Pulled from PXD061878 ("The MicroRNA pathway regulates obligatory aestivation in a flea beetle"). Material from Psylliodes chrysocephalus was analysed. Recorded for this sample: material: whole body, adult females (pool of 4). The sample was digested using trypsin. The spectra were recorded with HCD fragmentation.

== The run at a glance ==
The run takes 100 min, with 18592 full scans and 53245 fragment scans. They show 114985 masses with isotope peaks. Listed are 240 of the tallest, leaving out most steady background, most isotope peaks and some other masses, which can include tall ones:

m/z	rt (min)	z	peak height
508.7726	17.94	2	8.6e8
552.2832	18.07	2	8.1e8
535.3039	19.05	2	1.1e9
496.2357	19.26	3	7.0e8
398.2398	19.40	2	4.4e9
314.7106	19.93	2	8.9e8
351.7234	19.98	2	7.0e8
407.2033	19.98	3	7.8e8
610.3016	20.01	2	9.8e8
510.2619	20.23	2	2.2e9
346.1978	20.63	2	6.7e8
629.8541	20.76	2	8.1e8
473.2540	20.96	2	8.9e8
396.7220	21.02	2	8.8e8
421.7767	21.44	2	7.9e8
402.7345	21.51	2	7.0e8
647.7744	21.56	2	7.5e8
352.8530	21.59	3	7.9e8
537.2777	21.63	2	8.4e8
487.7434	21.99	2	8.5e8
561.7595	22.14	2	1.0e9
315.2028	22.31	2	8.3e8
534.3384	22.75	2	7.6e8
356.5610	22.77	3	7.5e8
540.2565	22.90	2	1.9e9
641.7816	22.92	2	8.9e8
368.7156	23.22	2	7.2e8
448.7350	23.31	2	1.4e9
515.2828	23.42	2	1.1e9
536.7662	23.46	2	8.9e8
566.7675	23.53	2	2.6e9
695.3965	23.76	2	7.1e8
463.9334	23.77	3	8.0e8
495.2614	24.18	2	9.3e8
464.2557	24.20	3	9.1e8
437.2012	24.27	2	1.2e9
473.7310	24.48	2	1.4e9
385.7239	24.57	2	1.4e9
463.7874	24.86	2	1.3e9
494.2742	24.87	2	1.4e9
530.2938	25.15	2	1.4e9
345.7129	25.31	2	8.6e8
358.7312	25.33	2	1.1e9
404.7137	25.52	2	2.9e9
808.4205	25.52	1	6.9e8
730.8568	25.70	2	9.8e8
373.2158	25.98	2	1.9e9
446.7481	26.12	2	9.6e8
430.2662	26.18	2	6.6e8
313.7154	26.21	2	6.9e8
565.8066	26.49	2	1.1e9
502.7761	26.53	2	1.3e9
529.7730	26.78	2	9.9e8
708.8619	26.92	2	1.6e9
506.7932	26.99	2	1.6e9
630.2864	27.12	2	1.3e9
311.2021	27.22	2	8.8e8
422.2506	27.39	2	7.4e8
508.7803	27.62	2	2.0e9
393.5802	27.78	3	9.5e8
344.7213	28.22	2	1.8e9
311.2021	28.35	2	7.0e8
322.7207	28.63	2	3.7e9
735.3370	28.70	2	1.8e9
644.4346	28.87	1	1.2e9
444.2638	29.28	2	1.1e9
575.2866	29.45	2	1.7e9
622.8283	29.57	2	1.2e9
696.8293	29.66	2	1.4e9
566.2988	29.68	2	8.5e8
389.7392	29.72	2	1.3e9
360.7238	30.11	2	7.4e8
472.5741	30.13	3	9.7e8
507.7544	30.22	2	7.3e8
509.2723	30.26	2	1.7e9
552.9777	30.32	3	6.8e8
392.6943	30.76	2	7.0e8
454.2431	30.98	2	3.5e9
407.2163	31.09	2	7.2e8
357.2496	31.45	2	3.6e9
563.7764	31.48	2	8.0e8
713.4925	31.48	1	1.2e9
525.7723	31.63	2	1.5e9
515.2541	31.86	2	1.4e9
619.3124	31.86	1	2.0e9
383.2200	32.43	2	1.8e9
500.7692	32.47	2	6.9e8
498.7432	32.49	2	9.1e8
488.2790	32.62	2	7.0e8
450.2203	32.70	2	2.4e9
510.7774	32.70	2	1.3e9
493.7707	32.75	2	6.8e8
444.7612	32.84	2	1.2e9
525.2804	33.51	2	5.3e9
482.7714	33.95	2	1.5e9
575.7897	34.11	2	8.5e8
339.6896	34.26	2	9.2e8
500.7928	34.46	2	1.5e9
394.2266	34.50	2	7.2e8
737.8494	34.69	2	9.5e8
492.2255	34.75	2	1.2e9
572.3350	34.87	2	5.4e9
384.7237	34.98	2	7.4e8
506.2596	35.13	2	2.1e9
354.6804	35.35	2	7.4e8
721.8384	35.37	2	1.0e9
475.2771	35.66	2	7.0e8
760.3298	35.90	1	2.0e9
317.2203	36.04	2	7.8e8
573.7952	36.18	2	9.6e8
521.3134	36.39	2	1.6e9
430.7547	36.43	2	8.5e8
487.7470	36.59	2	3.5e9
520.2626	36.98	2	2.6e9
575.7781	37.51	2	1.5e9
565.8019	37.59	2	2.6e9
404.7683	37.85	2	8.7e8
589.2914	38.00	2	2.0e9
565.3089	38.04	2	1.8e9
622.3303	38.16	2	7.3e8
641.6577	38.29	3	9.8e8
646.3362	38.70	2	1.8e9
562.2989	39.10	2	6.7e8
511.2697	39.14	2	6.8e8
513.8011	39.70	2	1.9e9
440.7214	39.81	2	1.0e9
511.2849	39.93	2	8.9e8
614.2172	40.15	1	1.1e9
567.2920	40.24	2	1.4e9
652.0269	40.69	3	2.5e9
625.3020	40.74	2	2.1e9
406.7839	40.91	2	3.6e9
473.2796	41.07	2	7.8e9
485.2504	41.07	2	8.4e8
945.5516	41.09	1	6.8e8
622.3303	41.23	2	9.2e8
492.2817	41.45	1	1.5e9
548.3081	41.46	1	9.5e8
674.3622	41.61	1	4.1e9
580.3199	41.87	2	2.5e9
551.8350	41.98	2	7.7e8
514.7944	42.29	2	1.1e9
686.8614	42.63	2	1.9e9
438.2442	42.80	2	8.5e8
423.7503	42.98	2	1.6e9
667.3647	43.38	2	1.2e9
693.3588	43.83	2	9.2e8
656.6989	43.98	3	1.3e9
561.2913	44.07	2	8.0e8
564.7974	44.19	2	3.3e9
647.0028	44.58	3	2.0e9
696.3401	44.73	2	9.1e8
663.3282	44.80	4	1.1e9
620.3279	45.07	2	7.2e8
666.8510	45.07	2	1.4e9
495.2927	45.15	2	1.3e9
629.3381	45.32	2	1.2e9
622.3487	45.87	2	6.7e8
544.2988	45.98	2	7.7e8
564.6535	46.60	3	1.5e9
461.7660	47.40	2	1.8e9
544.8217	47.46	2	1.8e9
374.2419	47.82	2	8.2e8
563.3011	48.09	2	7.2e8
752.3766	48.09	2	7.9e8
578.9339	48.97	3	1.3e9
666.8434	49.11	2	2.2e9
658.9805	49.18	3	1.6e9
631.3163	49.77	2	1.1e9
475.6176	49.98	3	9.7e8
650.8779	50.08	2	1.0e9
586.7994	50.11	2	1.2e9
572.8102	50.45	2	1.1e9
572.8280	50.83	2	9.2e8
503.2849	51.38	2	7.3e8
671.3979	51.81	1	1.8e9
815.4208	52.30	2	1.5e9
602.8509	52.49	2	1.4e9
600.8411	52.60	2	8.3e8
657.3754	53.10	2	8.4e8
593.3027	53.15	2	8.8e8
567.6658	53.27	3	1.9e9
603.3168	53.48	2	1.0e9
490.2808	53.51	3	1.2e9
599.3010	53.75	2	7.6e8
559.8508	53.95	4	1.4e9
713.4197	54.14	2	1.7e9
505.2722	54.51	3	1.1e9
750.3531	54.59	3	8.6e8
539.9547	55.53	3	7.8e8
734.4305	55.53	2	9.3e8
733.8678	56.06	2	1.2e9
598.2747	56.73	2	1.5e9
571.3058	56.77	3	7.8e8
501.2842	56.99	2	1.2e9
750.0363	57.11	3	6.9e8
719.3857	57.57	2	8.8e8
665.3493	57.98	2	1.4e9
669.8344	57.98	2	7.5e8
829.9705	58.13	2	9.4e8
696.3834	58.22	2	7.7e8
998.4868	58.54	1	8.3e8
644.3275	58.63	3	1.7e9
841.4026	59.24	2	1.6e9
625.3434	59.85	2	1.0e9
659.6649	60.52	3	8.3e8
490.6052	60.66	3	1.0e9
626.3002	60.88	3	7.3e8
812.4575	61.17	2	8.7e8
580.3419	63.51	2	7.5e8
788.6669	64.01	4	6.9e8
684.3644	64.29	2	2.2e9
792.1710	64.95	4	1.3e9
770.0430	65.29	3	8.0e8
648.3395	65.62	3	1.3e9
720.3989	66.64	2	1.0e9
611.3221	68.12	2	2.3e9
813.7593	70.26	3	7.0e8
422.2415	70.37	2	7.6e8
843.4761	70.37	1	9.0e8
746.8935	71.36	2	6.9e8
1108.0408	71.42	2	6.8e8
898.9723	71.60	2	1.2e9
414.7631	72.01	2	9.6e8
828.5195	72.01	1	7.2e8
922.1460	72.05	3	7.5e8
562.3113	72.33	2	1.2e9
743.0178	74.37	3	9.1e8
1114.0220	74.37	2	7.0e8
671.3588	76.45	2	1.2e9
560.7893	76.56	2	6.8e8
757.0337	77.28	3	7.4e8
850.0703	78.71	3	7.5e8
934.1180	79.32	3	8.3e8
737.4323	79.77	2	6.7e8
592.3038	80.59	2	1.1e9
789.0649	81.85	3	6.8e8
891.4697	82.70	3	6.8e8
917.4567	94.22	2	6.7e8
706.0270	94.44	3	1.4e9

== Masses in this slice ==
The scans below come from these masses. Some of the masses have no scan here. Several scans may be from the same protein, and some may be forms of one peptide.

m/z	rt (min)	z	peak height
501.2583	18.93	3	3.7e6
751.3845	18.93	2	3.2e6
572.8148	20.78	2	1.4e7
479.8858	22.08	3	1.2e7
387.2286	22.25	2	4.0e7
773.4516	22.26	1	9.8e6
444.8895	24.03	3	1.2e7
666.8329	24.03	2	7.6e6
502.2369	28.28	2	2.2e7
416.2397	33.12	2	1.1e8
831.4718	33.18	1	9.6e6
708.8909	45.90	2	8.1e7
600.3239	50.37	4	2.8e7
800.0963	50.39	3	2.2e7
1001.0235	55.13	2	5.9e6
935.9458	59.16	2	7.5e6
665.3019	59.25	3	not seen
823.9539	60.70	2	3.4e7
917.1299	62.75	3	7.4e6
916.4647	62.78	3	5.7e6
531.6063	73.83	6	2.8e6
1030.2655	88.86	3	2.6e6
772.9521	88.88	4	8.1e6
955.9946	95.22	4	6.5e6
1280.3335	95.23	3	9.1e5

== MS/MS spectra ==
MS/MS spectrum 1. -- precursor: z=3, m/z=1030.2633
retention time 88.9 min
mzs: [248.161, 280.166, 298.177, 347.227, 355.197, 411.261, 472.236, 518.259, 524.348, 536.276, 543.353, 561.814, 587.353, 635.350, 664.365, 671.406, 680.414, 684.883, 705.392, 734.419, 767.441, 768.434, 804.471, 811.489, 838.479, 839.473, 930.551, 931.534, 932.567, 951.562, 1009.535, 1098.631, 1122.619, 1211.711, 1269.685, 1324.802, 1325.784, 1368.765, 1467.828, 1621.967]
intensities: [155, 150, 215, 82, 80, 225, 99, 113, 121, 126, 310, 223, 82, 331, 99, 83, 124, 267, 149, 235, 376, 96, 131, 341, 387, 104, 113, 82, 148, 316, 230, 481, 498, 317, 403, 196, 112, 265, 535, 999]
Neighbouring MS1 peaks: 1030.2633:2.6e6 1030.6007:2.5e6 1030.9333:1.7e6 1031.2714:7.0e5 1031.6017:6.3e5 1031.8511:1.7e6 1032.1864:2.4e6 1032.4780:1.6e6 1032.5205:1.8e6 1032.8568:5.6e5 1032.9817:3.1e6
Peptide matches:
1. ALSTYKPTFLFVVPSLLLFLASHPVVTK | confident
Protein: Luciferin 4-monooxygenase (PSYICH_LOCUS7509, A0A9P0CUF8)
Peak assignments:
  248.16 y2 +TK
  347.23 y3 +V
  543.35 y5 +PV
  680.41 y6 +H
  767.44 y7 +S
  838.48 y8 +A
  951.56 y9 +L
  1098.63 y10 +F
  1211.71 y11 +L
  1324.80 y12 +L
  1621.97 y15 +PSL
  811.49 y15²⁺
  536.28 b5
  664.37 b6 +K
  1009.54 b9 +PTF
  1122.62 b10 +L
  561.81 b10²⁺
  1269.69 b11 +F
  635.35 b11²⁺
  1368.77 b12 +V
  684.88 b12²⁺
  1467.83 b13 +V
  734.42 b13²⁺
  355.20 b4-H2O
  518.26 b5-H2O
  930.55 b17-H2O²⁺
  280.17 internal PSL-H2O
  298.18 internal PSL
  411.26 internal PSLL
  524.35 internal PSLLL

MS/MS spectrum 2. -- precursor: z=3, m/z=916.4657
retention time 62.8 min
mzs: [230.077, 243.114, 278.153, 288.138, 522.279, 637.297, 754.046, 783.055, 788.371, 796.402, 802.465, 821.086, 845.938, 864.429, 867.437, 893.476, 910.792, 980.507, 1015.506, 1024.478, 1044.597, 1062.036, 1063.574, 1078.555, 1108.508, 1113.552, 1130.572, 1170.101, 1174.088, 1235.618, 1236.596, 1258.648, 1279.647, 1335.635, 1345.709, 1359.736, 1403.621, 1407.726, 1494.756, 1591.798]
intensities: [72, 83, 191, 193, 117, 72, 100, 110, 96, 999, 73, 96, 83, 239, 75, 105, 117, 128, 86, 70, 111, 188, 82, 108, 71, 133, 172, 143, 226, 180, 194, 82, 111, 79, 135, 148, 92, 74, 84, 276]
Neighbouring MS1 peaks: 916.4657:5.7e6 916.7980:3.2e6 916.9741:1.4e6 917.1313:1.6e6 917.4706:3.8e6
Peptide matches:
1. GVMLSHYNLVANLVQGEREDLMMK | confident
Protein: Luciferin 4-monooxygenase (PSYICH_LOCUS7509, A0A9P0CUF8)
Peak assignments:
  278.15 y2 +MK
  522.28 y4 +LM
  637.30 y5 +D
  1108.51 y9
  1335.64 y11 +VQ
  980.51 y17²⁺
  1062.04 y18²⁺ +Y
  1130.57 y19²⁺ +H
  1174.09 y20²⁺ +S
  864.43 y22³⁺ +ML
  288.14 b3 +GVM
  788.37 b7
  1015.51 b9 +NL
  1113.55 b20²⁺
  1170.10 b21²⁺ +L
  1235.62 b22²⁺ +M
  1494.76 b14-NH3
  910.79 p-NH3³⁺

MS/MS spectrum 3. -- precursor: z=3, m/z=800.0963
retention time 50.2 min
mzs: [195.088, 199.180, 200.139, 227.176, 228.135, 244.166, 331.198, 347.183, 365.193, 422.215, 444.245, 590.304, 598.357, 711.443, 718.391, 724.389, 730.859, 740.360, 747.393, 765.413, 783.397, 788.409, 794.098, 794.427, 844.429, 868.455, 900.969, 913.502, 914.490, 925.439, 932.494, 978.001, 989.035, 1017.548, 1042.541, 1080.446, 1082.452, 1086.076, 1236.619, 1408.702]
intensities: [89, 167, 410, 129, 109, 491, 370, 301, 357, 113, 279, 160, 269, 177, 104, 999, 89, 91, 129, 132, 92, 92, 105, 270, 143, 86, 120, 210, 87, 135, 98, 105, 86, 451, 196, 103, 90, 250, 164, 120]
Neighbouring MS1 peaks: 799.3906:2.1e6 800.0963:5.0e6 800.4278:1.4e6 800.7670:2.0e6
Peptide matches:
1. NIHGLQTLLTAGHESDLPGISPK | confident
Protein: Luciferin 4-monooxygenase (PSYICH_LOCUS7509, A0A9P0CUF8)
Peak assignments:
  244.17 y2 +PK
  331.20 y3 +S
  598.36 y6 +PGI
  711.44 y7 +L
  913.50 y9 +SD
  1042.54 y10 +E
  590.30 y11²⁺ +H
  1236.62 y12 +G
  1408.70 y14 +TA
  932.49 y18²⁺
  989.04 y19²⁺ +L
  1017.55 y20²⁺ +G
  1086.08 y21²⁺ +H
  724.39 y21³⁺
  228.14 b2 +NI
  365.19 b3 +H
  422.22 b4 +G
  844.43 b16²⁺
  900.97 b17²⁺ +L
  978.00 b19²⁺ +PG
  347.18 b3-H2O
  200.14 a2
  794.10 p-H2O³⁺
  794.43 p-NH3³⁺
  195.09 internal HG
  199.18 internal LL-CO
  227.18 internal LL

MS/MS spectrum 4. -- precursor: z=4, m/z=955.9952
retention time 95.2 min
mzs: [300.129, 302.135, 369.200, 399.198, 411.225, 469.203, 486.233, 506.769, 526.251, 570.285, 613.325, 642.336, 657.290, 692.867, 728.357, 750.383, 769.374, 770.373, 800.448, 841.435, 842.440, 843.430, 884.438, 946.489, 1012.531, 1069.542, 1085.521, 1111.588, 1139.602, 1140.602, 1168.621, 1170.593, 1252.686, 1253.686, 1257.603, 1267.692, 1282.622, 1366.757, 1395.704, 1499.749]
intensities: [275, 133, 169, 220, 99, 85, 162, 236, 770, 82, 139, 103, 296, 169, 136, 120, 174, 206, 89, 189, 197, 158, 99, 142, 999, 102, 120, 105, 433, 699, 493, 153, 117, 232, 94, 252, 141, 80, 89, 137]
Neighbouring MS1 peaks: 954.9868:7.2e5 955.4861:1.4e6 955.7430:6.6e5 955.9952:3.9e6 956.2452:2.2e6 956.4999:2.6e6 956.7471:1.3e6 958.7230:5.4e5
Peptide matches:
1. GNQVSPTELENLIMEIEGITDVAVVGVPDSLAGEVPK selected as M+1 | probable
Protein: Luciferin 4-monooxygenase (PSYICH_LOCUS7509, A0A9P0CUF8)
Peak assignments:
  800.45 y8
  1012.53 y10 +PD
  506.77 y10²⁺
  1111.59 y11 +V
  1168.62 y12 +G
  1267.69 y13 +V
  1366.76 y14 +V
  300.13 b3 +GNQ
  399.20 b4 +V
  486.23 b5 +S
  1282.62 b12
  1395.70 b13 +I
  469.20 b5-NH3

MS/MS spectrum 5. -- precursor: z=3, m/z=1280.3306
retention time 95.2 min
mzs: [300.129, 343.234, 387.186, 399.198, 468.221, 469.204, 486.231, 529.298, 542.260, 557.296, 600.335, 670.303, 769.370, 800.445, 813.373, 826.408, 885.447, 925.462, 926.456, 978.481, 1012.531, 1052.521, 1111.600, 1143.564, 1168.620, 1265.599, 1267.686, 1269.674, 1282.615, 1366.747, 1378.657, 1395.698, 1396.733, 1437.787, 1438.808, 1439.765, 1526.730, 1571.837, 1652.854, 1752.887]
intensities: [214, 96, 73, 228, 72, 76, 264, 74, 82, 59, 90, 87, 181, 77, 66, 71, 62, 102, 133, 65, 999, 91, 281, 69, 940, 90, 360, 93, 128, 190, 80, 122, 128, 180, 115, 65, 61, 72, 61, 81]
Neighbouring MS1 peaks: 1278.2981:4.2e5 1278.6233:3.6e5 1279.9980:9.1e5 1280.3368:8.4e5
Peptide matches:
1. GNQVSPTELENLIM[Oxidation]EIEGITDVAVVGVPDSLAGEVPK selected as M+3 | probable
Protein: Luciferin 4-monooxygenase (PSYICH_LOCUS7509, A0A9P0CUF8)
Peak assignments:
  343.23 y3 +VPK
  529.30 y5 +GE
  600.34 y6 +A
  800.45 y8 +SL
  1012.53 y10 +PD
  1111.60 y11 +V
  1168.62 y12 +G
  1267.69 y13 +V
  1366.75 y14 +V
  1437.79 y15 +A
  300.13 b3 +GNQ
  399.20 b4 +V
  486.23 b5 +S
  813.37 b8 +PTE
  926.46 b9 +L
  1282.62 b12 +ENL
  1395.70 b13 +I
  468.22 b5-H2O
  469.20 b5-NH3
  1265.60 b12-NH3
  387.19 internal GITD

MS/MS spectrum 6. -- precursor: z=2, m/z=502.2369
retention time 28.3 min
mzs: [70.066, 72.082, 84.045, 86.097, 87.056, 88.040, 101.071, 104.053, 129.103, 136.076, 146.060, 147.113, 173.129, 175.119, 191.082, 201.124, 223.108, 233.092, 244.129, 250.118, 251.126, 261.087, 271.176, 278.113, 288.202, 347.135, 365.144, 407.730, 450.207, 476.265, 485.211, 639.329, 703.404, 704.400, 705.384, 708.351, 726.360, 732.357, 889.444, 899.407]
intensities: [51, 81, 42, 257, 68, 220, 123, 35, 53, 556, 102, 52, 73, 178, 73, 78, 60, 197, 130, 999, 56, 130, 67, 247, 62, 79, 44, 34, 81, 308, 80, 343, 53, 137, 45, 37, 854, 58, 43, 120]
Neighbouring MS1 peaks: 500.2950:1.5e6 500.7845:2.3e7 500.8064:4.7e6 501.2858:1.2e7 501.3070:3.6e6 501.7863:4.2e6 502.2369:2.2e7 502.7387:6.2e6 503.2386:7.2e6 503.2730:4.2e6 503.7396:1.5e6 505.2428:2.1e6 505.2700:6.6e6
Peptide matches:
1. NYSYGMLR | confident
Protein: Luciferin 4-monooxygenase (PSYICH_LOCUS7509, A0A9P0CUF8)
Peak assignments:
  175.12 y1 +R
  288.20 y2 +L
  476.27 y4 +GM
  639.33 y5 +Y
  726.36 y6 +S
  278.11 b2 +NY
  365.14 b3 +S
  271.18 y2-NH3
  708.35 y6-H2O
  261.09 b2-NH3
  347.14 b3-H2O
  87.06 a1
  250.12 a2
  86.10 L/I immonium
  104.05 M immonium
  136.08 Y immonium

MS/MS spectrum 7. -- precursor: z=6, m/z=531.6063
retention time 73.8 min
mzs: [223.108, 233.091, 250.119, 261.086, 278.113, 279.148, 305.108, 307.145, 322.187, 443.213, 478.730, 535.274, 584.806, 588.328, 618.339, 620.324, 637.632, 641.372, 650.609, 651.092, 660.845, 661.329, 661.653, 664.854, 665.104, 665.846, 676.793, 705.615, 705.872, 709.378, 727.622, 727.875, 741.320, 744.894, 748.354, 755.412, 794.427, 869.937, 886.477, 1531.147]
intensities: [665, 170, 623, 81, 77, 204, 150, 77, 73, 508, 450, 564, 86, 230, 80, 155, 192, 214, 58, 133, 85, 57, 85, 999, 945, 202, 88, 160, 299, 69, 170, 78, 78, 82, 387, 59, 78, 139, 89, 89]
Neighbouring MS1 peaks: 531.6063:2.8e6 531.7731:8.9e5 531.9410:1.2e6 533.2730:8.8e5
Peptide matches:
1. NYSYGMLRMLVNRFAQAVLAHC[Carbamidomethyl]GMKPR selected as M+1 | probable
Protein: Luciferin 4-monooxygenase (PSYICH_LOCUS7509, A0A9P0CUF8)
Peak assignments:
  588.33 y5
  748.35 y6 +C[Carbamidomethyl]
  443.21 y7²⁺ +H
  478.73 y8²⁺ +A
  535.27 y9²⁺ +L
  584.81 y10²⁺ +V
  620.32 y11²⁺ +A
  278.11 b2 +NY
  261.09 b2-NH3
  250.12 a2
  322.19 internal LAH

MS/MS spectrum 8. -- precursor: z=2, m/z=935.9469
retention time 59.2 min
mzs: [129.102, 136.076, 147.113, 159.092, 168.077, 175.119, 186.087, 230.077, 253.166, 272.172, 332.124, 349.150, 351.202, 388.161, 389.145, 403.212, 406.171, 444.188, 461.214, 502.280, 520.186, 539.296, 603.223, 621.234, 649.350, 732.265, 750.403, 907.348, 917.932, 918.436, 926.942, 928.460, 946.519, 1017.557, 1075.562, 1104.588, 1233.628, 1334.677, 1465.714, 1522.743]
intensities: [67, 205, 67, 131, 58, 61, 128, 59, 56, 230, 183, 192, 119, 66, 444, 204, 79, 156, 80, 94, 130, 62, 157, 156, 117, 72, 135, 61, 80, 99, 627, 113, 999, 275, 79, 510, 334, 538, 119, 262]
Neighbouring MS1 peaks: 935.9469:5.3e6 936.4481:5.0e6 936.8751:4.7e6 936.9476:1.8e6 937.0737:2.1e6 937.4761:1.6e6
Peptide matches:
1. QGYGMTESAPVTFVMPR | confident
Protein: Luciferin 4-monooxygenase (PSYICH_LOCUS7509, A0A9P0CUF8)
Peak assignments:
  175.12 y1 +R
  272.17 y2 +P
  403.21 y3 +M
  502.28 y4 +V
  649.35 y5 +F
  750.40 y6 +T
  946.52 y8 +PV
  1017.56 y9 +A
  1104.59 y10 +S
  1233.63 y11 +E
  1334.68 y12 +T
  1465.71 y13 +M
  1522.74 y14 +G
  186.09 b2 +QG
  349.15 b3 +Y
  406.17 b4 +G
  168.08 b2-H2O
  332.12 b3-NH3
  388.16 b4-H2O
  389.15 b4-NH3
  520.19 b5-NH3
  621.23 b6-NH3
  926.94 p-H2O²⁺
  136.08 Y immonium

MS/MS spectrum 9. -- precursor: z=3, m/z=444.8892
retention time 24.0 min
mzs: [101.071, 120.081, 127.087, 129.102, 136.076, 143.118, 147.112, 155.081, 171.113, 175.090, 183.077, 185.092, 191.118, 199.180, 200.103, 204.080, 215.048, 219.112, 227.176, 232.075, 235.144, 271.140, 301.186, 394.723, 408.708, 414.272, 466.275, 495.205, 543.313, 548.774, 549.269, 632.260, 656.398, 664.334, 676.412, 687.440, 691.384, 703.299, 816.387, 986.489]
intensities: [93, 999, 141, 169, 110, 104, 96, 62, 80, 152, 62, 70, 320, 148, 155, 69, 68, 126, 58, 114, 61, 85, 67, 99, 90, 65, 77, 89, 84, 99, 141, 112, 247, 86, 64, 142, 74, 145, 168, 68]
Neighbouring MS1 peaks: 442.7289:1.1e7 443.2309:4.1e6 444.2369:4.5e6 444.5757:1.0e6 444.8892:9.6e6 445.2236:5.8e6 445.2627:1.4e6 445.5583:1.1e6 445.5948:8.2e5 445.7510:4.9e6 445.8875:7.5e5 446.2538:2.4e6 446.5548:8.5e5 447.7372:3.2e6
Peptide matches:
1. FAQAVLAHC[Carbamidomethyl]GMK | confident
Protein: Luciferin 4-monooxygenase (PSYICH_LOCUS7509, A0A9P0CUF8)
Peak assignments:
  147.11 y1 +K
  495.21 y4 +C[Carbamidomethyl]GM
  632.26 y5 +H
  703.30 y6 +A
  816.39 y7 +L
  986.49 y9 +AV
  219.11 b2 +FA
  129.10 y1-H2O
  549.27 y10-NH3²⁺
  191.12 a2
  143.12 internal AV-CO
  171.11 internal AV
  200.10 internal AQ
  271.14 internal AQA
  101.07 Q immonium
  120.08 F immonium

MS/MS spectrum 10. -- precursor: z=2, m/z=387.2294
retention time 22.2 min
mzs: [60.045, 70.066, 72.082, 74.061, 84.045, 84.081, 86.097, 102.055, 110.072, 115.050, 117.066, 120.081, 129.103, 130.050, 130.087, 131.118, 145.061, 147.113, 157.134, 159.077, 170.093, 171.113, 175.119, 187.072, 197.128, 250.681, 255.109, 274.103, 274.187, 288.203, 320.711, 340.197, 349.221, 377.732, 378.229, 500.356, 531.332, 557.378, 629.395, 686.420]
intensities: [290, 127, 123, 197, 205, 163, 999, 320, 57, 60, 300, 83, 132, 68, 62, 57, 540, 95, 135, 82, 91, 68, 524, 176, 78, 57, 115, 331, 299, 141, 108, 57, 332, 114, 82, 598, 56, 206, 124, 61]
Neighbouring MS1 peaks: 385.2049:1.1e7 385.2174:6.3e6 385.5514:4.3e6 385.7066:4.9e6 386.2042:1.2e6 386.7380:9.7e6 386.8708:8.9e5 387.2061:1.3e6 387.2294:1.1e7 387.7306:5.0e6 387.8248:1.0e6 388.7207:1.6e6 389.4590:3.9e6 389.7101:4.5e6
Peptide matches:
1. SGELLVR | probable
Protein: Luciferin 4-monooxygenase (PSYICH_LOCUS7509, A0A9P0CUF8)
Peak assignments:
  175.12 y1 +R
  274.19 y2 +V
  500.36 y4 +LL
  250.68 y4²⁺
  629.40 y5 +E
  686.42 y6 +G
  145.06 b2 +SG
  274.10 b3 +E
  60.05 a1
  117.07 a2
  378.23 p-H2O²⁺
  159.08 internal GE-CO
  187.07 internal GE
  72.08 V immonium
  84.05 E-H2O immonium
  86.10 L/I immonium
  102.06 E immonium

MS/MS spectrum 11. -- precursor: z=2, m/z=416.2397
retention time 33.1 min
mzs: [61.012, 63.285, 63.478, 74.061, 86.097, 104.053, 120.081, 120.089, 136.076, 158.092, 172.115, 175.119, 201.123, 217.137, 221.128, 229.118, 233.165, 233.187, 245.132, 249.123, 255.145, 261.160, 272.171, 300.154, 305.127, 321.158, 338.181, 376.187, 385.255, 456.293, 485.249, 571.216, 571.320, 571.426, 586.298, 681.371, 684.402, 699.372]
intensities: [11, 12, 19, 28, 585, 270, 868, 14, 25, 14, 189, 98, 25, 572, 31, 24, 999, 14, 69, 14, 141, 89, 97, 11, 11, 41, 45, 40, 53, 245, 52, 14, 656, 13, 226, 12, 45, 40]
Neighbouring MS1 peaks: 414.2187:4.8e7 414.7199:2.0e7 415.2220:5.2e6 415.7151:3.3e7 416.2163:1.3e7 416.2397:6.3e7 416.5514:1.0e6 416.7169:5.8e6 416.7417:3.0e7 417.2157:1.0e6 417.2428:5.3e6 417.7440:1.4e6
Peptide matches:
1. FIDAIPR | confident
Protein: Luciferin 4-monooxygenase (PSYICH_LOCUS7509, A0A9P0CUF8)
Peak assignments:
  175.12 y1 +R
  272.17 y2 +P
  385.26 y3 +I
  456.29 y4 +A
  571.32 y5 +D
  684.40 y6 +I
  261.16 b2 +FI
  376.19 b3 +D
  158.09 y1-NH3
  255.15 y2-NH3
  233.17 a2
  201.12 internal ID-CO
  229.12 internal ID
  300.15 internal IDA
  86.10 L/I immonium
  120.08 F immonium

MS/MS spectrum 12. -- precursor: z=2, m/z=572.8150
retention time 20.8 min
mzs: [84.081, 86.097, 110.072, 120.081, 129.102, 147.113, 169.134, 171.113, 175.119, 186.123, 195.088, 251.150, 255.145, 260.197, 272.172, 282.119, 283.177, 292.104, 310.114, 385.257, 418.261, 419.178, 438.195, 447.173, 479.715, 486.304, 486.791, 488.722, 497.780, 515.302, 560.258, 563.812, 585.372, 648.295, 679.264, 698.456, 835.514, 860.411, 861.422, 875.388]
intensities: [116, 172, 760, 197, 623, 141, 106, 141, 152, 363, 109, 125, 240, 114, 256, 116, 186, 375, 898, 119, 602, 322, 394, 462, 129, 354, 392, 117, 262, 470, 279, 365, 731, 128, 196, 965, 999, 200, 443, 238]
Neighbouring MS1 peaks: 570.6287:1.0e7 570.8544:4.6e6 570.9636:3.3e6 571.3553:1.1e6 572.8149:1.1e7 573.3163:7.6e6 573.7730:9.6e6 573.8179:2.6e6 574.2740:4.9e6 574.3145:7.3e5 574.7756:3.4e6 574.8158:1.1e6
Peptide matches:
1. DGHHLVTLPR | confident
Protein: Luciferin 4-monooxygenase (PSYICH_LOCUS7509, A0A9P0CUF8)
Peak assignments:
  175.12 y1 +R
  272.17 y2 +P
  385.26 y3 +L
  486.30 y4 +T
  585.37 y5 +V
  698.46 y6 +L
  835.51 y7 +H
  418.26 y7²⁺
  486.79 y8²⁺ +H
  515.30 y9²⁺ +G
  310.11 b3 +DGH
  447.17 b4 +H
  560.26 b5 +L
  255.15 y2-NH3
  292.10 b3-H2O
  282.12 a3
  419.18 a4
  563.81 p-H2O²⁺
  195.09 internal GH
  251.15 internal HL
  86.10 L/I immonium
  110.07 H immonium

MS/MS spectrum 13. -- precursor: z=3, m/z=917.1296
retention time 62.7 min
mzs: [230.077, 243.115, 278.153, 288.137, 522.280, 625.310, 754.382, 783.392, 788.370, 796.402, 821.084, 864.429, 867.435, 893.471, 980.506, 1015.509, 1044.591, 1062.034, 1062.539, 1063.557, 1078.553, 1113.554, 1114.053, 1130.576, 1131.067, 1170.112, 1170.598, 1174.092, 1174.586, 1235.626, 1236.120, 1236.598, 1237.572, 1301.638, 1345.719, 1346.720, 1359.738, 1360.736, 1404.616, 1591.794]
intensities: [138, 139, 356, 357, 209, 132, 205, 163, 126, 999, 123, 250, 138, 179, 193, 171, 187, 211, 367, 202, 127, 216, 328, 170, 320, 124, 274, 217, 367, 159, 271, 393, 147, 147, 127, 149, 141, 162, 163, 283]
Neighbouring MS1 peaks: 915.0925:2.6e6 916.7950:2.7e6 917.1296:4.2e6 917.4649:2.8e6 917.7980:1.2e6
Peptide matches:
1. GVMLSHYNLVANLVQGEREDLMMK selected as M+2 | likely
2. GVMLSHYNLVANLVQ[Deamidated]GEREDLMMK selected as M+1 | unlikely
The 1 Da shift has two readings: isotope or deamidation.
Protein: Luciferin 4-monooxygenase (PSYICH_LOCUS7509, A0A9P0CUF8)
Peak assignments (best match):
  278.15 y2 +MK
  522.28 y4 +LM
  980.51 y17²⁺
  1062.03 y18²⁺ +Y
  1130.58 y19²⁺ +H
  1174.09 y20²⁺ +S
  864.43 y22³⁺ +ML
  288.14 b3 +GVM
  625.31 b6 +LSH
  788.37 b7 +Y
  1015.51 b9 +NL
  1113.55 b20²⁺
  1170.11 b21²⁺ +L
  1235.63 b22²⁺ +M
  1062.54 y18²⁺+i
  1114.05 b20²⁺+i
  1174.59 y20²⁺+i
  1236.12 b22²⁺+i

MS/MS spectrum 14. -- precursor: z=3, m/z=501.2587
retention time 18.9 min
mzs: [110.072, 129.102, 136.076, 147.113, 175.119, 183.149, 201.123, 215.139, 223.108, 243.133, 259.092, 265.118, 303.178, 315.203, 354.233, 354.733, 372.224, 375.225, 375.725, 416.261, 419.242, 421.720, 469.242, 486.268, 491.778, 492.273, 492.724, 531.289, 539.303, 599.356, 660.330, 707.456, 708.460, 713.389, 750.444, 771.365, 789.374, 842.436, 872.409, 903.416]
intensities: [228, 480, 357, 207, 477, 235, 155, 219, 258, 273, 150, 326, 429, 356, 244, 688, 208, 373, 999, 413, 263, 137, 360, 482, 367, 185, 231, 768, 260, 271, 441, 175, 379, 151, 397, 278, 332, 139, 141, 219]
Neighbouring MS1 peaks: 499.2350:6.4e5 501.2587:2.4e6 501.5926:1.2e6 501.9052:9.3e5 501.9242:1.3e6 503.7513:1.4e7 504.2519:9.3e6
Peptide matches:
1. KSGVNINEEDIQR | confident
Protein: Luciferin 4-monooxygenase (PSYICH_LOCUS7509, A0A9P0CUF8)
Peak assignments:
  175.12 y1 +R
  303.18 y2 +Q
  416.26 y3 +I
  531.29 y4 +D
  660.33 y5 +E
  789.37 y6 +E
  903.42 y7 +N
  372.22 b4
  486.27 b5 +N
  599.36 b6 +I
  713.39 b7 +N
  842.44 b8 +E
  421.72 b8²⁺
  771.37 y6-H2O
  469.24 b5-NH3

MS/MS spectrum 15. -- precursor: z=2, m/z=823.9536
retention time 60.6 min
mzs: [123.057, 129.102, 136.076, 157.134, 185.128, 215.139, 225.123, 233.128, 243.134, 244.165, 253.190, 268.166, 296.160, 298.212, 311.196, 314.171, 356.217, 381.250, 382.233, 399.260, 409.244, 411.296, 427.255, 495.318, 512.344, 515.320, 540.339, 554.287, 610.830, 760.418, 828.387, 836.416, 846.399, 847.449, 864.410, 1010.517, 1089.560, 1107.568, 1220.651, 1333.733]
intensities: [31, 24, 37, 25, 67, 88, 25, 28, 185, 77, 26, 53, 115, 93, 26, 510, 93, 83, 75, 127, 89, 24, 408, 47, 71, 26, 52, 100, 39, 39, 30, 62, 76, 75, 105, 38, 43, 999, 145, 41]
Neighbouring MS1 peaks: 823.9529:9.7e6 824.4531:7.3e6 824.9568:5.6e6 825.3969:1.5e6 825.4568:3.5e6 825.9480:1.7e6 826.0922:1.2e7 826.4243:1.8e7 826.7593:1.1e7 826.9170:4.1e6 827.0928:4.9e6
Peptide matches:
1. ELALLPYSSGTTGLPK | confident
Protein: Luciferin 4-monooxygenase (PSYICH_LOCUS7509, A0A9P0CUF8)
Peak assignments:
  244.17 y2 +PK
  515.32 y5 +TGL
  760.42 y8 +SGT
  847.45 y9 +S
  1010.52 y10 +Y
  1107.57 y11 +P
  554.29 y11²⁺
  1220.65 y12 +L
  610.83 y12²⁺
  1333.73 y13 +L
  243.13 b2 +EL
  314.17 b3 +A
  427.26 b4 +L
  540.34 b5 +L
  129.10 y1-H2O
  1089.56 y11-H2O
  225.12 b2-H2O
  296.16 b3-H2O
  409.24 b4-H2O
  215.14 a2
  399.26 a4
  512.34 a5
  157.13 internal LA-CO
  185.13 internal LA
  268.17 internal GLP
  298.21 internal LAL
  411.30 internal LALL
  136.08 Y immonium

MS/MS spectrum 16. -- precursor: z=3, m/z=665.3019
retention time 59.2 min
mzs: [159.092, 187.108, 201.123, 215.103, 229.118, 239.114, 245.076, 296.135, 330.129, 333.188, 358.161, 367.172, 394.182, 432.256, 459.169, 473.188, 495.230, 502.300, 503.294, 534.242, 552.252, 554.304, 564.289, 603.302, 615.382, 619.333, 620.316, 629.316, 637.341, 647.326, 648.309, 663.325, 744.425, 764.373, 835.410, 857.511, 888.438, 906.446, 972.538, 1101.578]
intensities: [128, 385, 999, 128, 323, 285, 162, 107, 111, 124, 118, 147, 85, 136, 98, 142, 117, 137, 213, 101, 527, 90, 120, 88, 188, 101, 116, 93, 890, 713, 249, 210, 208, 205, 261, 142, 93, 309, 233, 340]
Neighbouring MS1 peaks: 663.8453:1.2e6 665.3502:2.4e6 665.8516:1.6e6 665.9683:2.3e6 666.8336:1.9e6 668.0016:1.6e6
Peptide matches:
1. DVDEWSDQIAATC[Carbamidomethyl]AVTGR | confident
Protein: Luciferin 4-monooxygenase (PSYICH_LOCUS7509, A0A9P0CUF8)
Peak assignments:
  333.19 y3 +TGR
  432.26 y4 +V
  503.29 y5 +A
  663.33 y6 +C[Carbamidomethyl]
  764.37 y7 +T
  835.41 y8 +A
  906.45 y9 +A
  215.10 b2 +DV
  330.13 b3 +D
  459.17 b4 +E
  888.44 y9-H2O
  187.11 a2
  159.09 W immonium
Probable second peptide in the scan: DIEDLELNLQK, charge 2, m/z 665.35; its peaks: b2 229.12, b3 358.16, b4 473.19, y4 502.30, y5 615.38, y6 744.43, y7 857.51, y8 972.54, y9 1101.58

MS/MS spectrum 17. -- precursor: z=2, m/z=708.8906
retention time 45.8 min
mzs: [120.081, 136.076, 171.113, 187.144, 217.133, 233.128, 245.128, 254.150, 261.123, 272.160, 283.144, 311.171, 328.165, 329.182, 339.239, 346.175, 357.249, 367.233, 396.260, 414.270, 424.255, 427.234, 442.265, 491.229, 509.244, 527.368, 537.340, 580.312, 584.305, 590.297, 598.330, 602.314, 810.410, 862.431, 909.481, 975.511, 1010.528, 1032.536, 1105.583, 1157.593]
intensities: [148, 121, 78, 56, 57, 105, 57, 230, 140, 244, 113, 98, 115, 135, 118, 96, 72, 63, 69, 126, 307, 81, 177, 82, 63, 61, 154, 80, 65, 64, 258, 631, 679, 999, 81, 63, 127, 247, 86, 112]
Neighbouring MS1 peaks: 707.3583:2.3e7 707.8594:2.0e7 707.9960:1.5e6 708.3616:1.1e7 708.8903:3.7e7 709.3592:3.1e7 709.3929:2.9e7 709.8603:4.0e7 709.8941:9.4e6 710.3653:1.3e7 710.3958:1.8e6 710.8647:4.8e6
Peptide matches:
1. IGTIGIPYPGTEAK | probable
Protein: Luciferin 4-monooxygenase (PSYICH_LOCUS7509, A0A9P0CUF8)
Peak assignments:
  602.31 y6
  862.43 y8 +PY
  975.51 y9 +I
  1032.54 y10 +G
  171.11 b2 +IG
  272.16 b3 +T
  442.27 b5 +IG
  329.18 y3-H2O
  584.31 y6-H2O
  254.15 b3-H2O
  367.23 b4-H2O
  424.26 b5-H2O
  537.34 b6-H2O
  414.27 a5
  136.08 Y immonium
Probable second peptide in the scan: YPFTVPDAPSAPR, charge 2, m/z 709.36; its peaks: b2 261.12, y6 598.33, y8 810.41, y9 909.48, y10 1010.53, y11 1157.59

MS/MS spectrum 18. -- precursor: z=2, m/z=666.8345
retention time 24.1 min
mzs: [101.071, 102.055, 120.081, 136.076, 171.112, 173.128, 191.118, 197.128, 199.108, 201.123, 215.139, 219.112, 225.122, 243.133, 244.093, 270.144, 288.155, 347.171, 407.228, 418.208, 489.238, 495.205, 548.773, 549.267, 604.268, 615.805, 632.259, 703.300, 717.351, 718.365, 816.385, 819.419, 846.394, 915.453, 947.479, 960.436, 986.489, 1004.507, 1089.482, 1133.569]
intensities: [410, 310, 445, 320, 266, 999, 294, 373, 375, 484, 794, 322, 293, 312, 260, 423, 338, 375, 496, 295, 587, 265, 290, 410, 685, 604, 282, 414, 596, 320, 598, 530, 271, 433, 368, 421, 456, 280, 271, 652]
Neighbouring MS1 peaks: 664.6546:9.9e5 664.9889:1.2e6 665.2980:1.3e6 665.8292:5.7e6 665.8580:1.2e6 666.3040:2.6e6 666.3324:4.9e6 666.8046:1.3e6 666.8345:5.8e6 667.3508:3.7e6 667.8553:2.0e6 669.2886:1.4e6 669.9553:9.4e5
The same neutral mass as scan 9, in a different charge state and at about the same time. Shared peaks include that scan's b2, y4, y5, y6, y7 and y9.
Peptide matches:
1. FAQAVLAHC[Carbamidomethyl]GMK | confident
Protein: Luciferin 4-monooxygenase (PSYICH_LOCUS7509, A0A9P0CUF8)
Peak assignments:
  495.21 y4
  632.26 y5 +H
  703.30 y6 +A
  816.39 y7 +L
  915.45 y8 +V
  986.49 y9 +A
  219.11 b2 +FA
  347.17 b3 +Q
  418.21 b4 +A
  549.27 y10-NH3²⁺
  191.12 a2
  101.07 Q immonium
  120.08 F immonium

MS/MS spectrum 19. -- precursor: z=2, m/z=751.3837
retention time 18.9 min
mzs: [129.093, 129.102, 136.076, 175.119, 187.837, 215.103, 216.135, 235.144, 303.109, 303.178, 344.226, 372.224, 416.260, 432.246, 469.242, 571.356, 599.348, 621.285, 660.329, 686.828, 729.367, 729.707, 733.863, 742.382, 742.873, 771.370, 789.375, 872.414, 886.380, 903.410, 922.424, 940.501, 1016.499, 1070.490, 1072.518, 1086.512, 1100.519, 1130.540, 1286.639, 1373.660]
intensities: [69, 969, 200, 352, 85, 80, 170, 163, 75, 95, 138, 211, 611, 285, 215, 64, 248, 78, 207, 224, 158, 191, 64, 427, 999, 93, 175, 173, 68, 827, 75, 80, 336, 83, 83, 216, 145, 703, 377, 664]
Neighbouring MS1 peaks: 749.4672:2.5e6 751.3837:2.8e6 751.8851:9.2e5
Same neutral mass as scan 14, at another charge and at about the same time. Shared peaks include that scan's b4, b6, y1, y2, y3, y5, y6 and y7.
Peptide matches:
1. KSGVNINEEDIQR | confident
Protein: Luciferin 4-monooxygenase (PSYICH_LOCUS7509, A0A9P0CUF8)
Peak assignments:
  175.12 y1 +R
  303.18 y2 +Q
  416.26 y3 +I
  660.33 y5 +ED
  789.38 y6 +E
  903.41 y7 +N
  1016.50 y8 +I
  1130.54 y9 +N
  1286.64 y11 +GV
  1373.66 y12 +S
  216.14 b2 +KS
  372.22 b4 +GV
  599.35 b6 +NI
  1086.51 b10
  771.37 y6-H2O
  886.38 y7-NH3
  469.24 b5-NH3
  344.23 a4
  571.36 a6
  742.38 p-H2O²⁺
  742.87 p-NH3²⁺

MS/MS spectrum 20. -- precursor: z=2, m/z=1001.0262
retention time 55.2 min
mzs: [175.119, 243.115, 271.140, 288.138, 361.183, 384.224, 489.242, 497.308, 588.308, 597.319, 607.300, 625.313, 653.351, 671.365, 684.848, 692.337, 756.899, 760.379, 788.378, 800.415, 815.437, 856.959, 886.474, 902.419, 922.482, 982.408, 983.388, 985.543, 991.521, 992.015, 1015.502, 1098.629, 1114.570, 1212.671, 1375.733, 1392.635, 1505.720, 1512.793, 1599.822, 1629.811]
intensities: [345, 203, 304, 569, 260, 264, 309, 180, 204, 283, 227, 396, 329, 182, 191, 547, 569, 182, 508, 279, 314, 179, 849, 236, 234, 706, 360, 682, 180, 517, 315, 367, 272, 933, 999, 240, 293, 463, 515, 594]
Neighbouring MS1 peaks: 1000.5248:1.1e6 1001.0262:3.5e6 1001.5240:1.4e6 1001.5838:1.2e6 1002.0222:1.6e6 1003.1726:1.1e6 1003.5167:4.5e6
Peptide matches:
1. GVMLSHYNLVANLVQGER selected as M+1 | confident
Protein: Luciferin 4-monooxygenase (PSYICH_LOCUS7509, A0A9P0CUF8)
Peak assignments:
  175.12 y1 +R
  361.18 y3 +GE
  489.24 y4 +Q
  588.31 y5 +V
  815.44 y7 +NL
  886.47 y8 +A
  985.54 y9 +V
  1098.63 y10 +L
  1212.67 y11 +N
  1375.73 y12 +Y
  1512.79 y13 +H
  756.90 y13²⁺
  1599.82 y14 +S
  800.42 y14²⁺
  856.96 y15²⁺ +L
  922.48 y16²⁺ +M
  288.14 b3 +GVM
  625.31 b6 +LSH
  788.38 b7 +Y
  902.42 b8 +N
  1015.50 b9 +L
  1114.57 b10 +V
  607.30 b6-H2O
  597.32 a6
  760.38 a7
  991.52 p-H2O²⁺
  992.02 p-NH3²⁺

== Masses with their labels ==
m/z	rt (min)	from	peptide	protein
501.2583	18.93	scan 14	KSGVNINEEDIQR	Luciferin 4-monooxygenase (A0A9P0CUF8)
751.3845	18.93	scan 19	KSGVNINEEDIQR	Luciferin 4-monooxygenase (A0A9P0CUF8)
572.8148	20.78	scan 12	DGHHLVTLPR	Luciferin 4-monooxygenase (A0A9P0CUF8)
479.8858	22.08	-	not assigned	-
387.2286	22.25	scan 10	SGELLVR	Luciferin 4-monooxygenase (A0A9P0CUF8)
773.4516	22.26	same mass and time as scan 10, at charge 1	SGELLVR	Luciferin 4-monooxygenase (A0A9P0CUF8)
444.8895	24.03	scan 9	FAQAVLAHC[Carbamidomethyl]GMK	Luciferin 4-monooxygenase (A0A9P0CUF8)
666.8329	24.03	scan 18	FAQAVLAHC[Carbamidomethyl]GMK	Luciferin 4-monooxygenase (A0A9P0CUF8)
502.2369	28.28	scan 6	NYSYGMLR	Luciferin 4-monooxygenase (A0A9P0CUF8)
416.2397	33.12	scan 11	FIDAIPR	Luciferin 4-monooxygenase (A0A9P0CUF8)
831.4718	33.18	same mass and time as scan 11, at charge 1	FIDAIPR	Luciferin 4-monooxygenase (A0A9P0CUF8)
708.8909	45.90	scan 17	IGTIGIPYPGTEAK	Luciferin 4-monooxygenase (A0A9P0CUF8)
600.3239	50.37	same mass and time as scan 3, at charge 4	NIHGLQTLLTAGHESDLPGISPK	Luciferin 4-monooxygenase (A0A9P0CUF8)
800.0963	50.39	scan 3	NIHGLQTLLTAGHESDLPGISPK	Luciferin 4-monooxygenase (A0A9P0CUF8)
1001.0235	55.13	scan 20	GVMLSHYNLVANLVQGER selected as M+1	Luciferin 4-monooxygenase (A0A9P0CUF8)
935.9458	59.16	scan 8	QGYGMTESAPVTFVMPR	Luciferin 4-monooxygenase (A0A9P0CUF8)
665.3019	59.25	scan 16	DVDEWSDQIAATC[Carbamidomethyl]AVTGR	Luciferin 4-monooxygenase (A0A9P0CUF8)
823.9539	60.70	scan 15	ELALLPYSSGTTGLPK	Luciferin 4-monooxygenase (A0A9P0CUF8)
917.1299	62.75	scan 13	GVMLSHYNLVANLVQGEREDLMMK selected as M+2 (uncertain)	Luciferin 4-monooxygenase (A0A9P0CUF8)
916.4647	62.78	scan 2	GVMLSHYNLVANLVQGEREDLMMK	Luciferin 4-monooxygenase (A0A9P0CUF8)
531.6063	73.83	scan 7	NYSYGMLRMLVNRFAQAVLAHC[Carbamidomethyl]GMKPR selected as M+1	Luciferin 4-monooxygenase (A0A9P0CUF8)
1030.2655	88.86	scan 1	ALSTYKPTFLFVVPSLLLFLASHPVVTK	Luciferin 4-monooxygenase (A0A9P0CUF8)
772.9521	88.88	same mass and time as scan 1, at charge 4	ALSTYKPTFLFVVPSLLLFLASHPVVTK	Luciferin 4-monooxygenase (A0A9P0CUF8)
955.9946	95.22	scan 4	GNQVSPTELENLIMEIEGITDVAVVGVPDSLAGEVPK selected as M+1	Luciferin 4-monooxygenase (A0A9P0CUF8)
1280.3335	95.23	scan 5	GNQVSPTELENLIM[Oxidation]EIEGITDVAVVGVPDSLAGEVPK selected as M+3	Luciferin 4-monooxygenase (A0A9P0CUF8)

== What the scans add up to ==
- Scans 1, 2, 3, 4, 5, 6, 7, 8, 9, 10, 11, 12, 13, 14, 15, 16, 17, 18, 19 and 20: 16 peptides of Luciferin 4-monooxygenase (PSYICH_LOCUS7509, A0A9P0CUF8). These scans cover residues 88-132, 218-280, 312-321, 330-357, 394-410, 417-430, 445-451, 504-540, 546-558 and 576-582 of its 597 residues.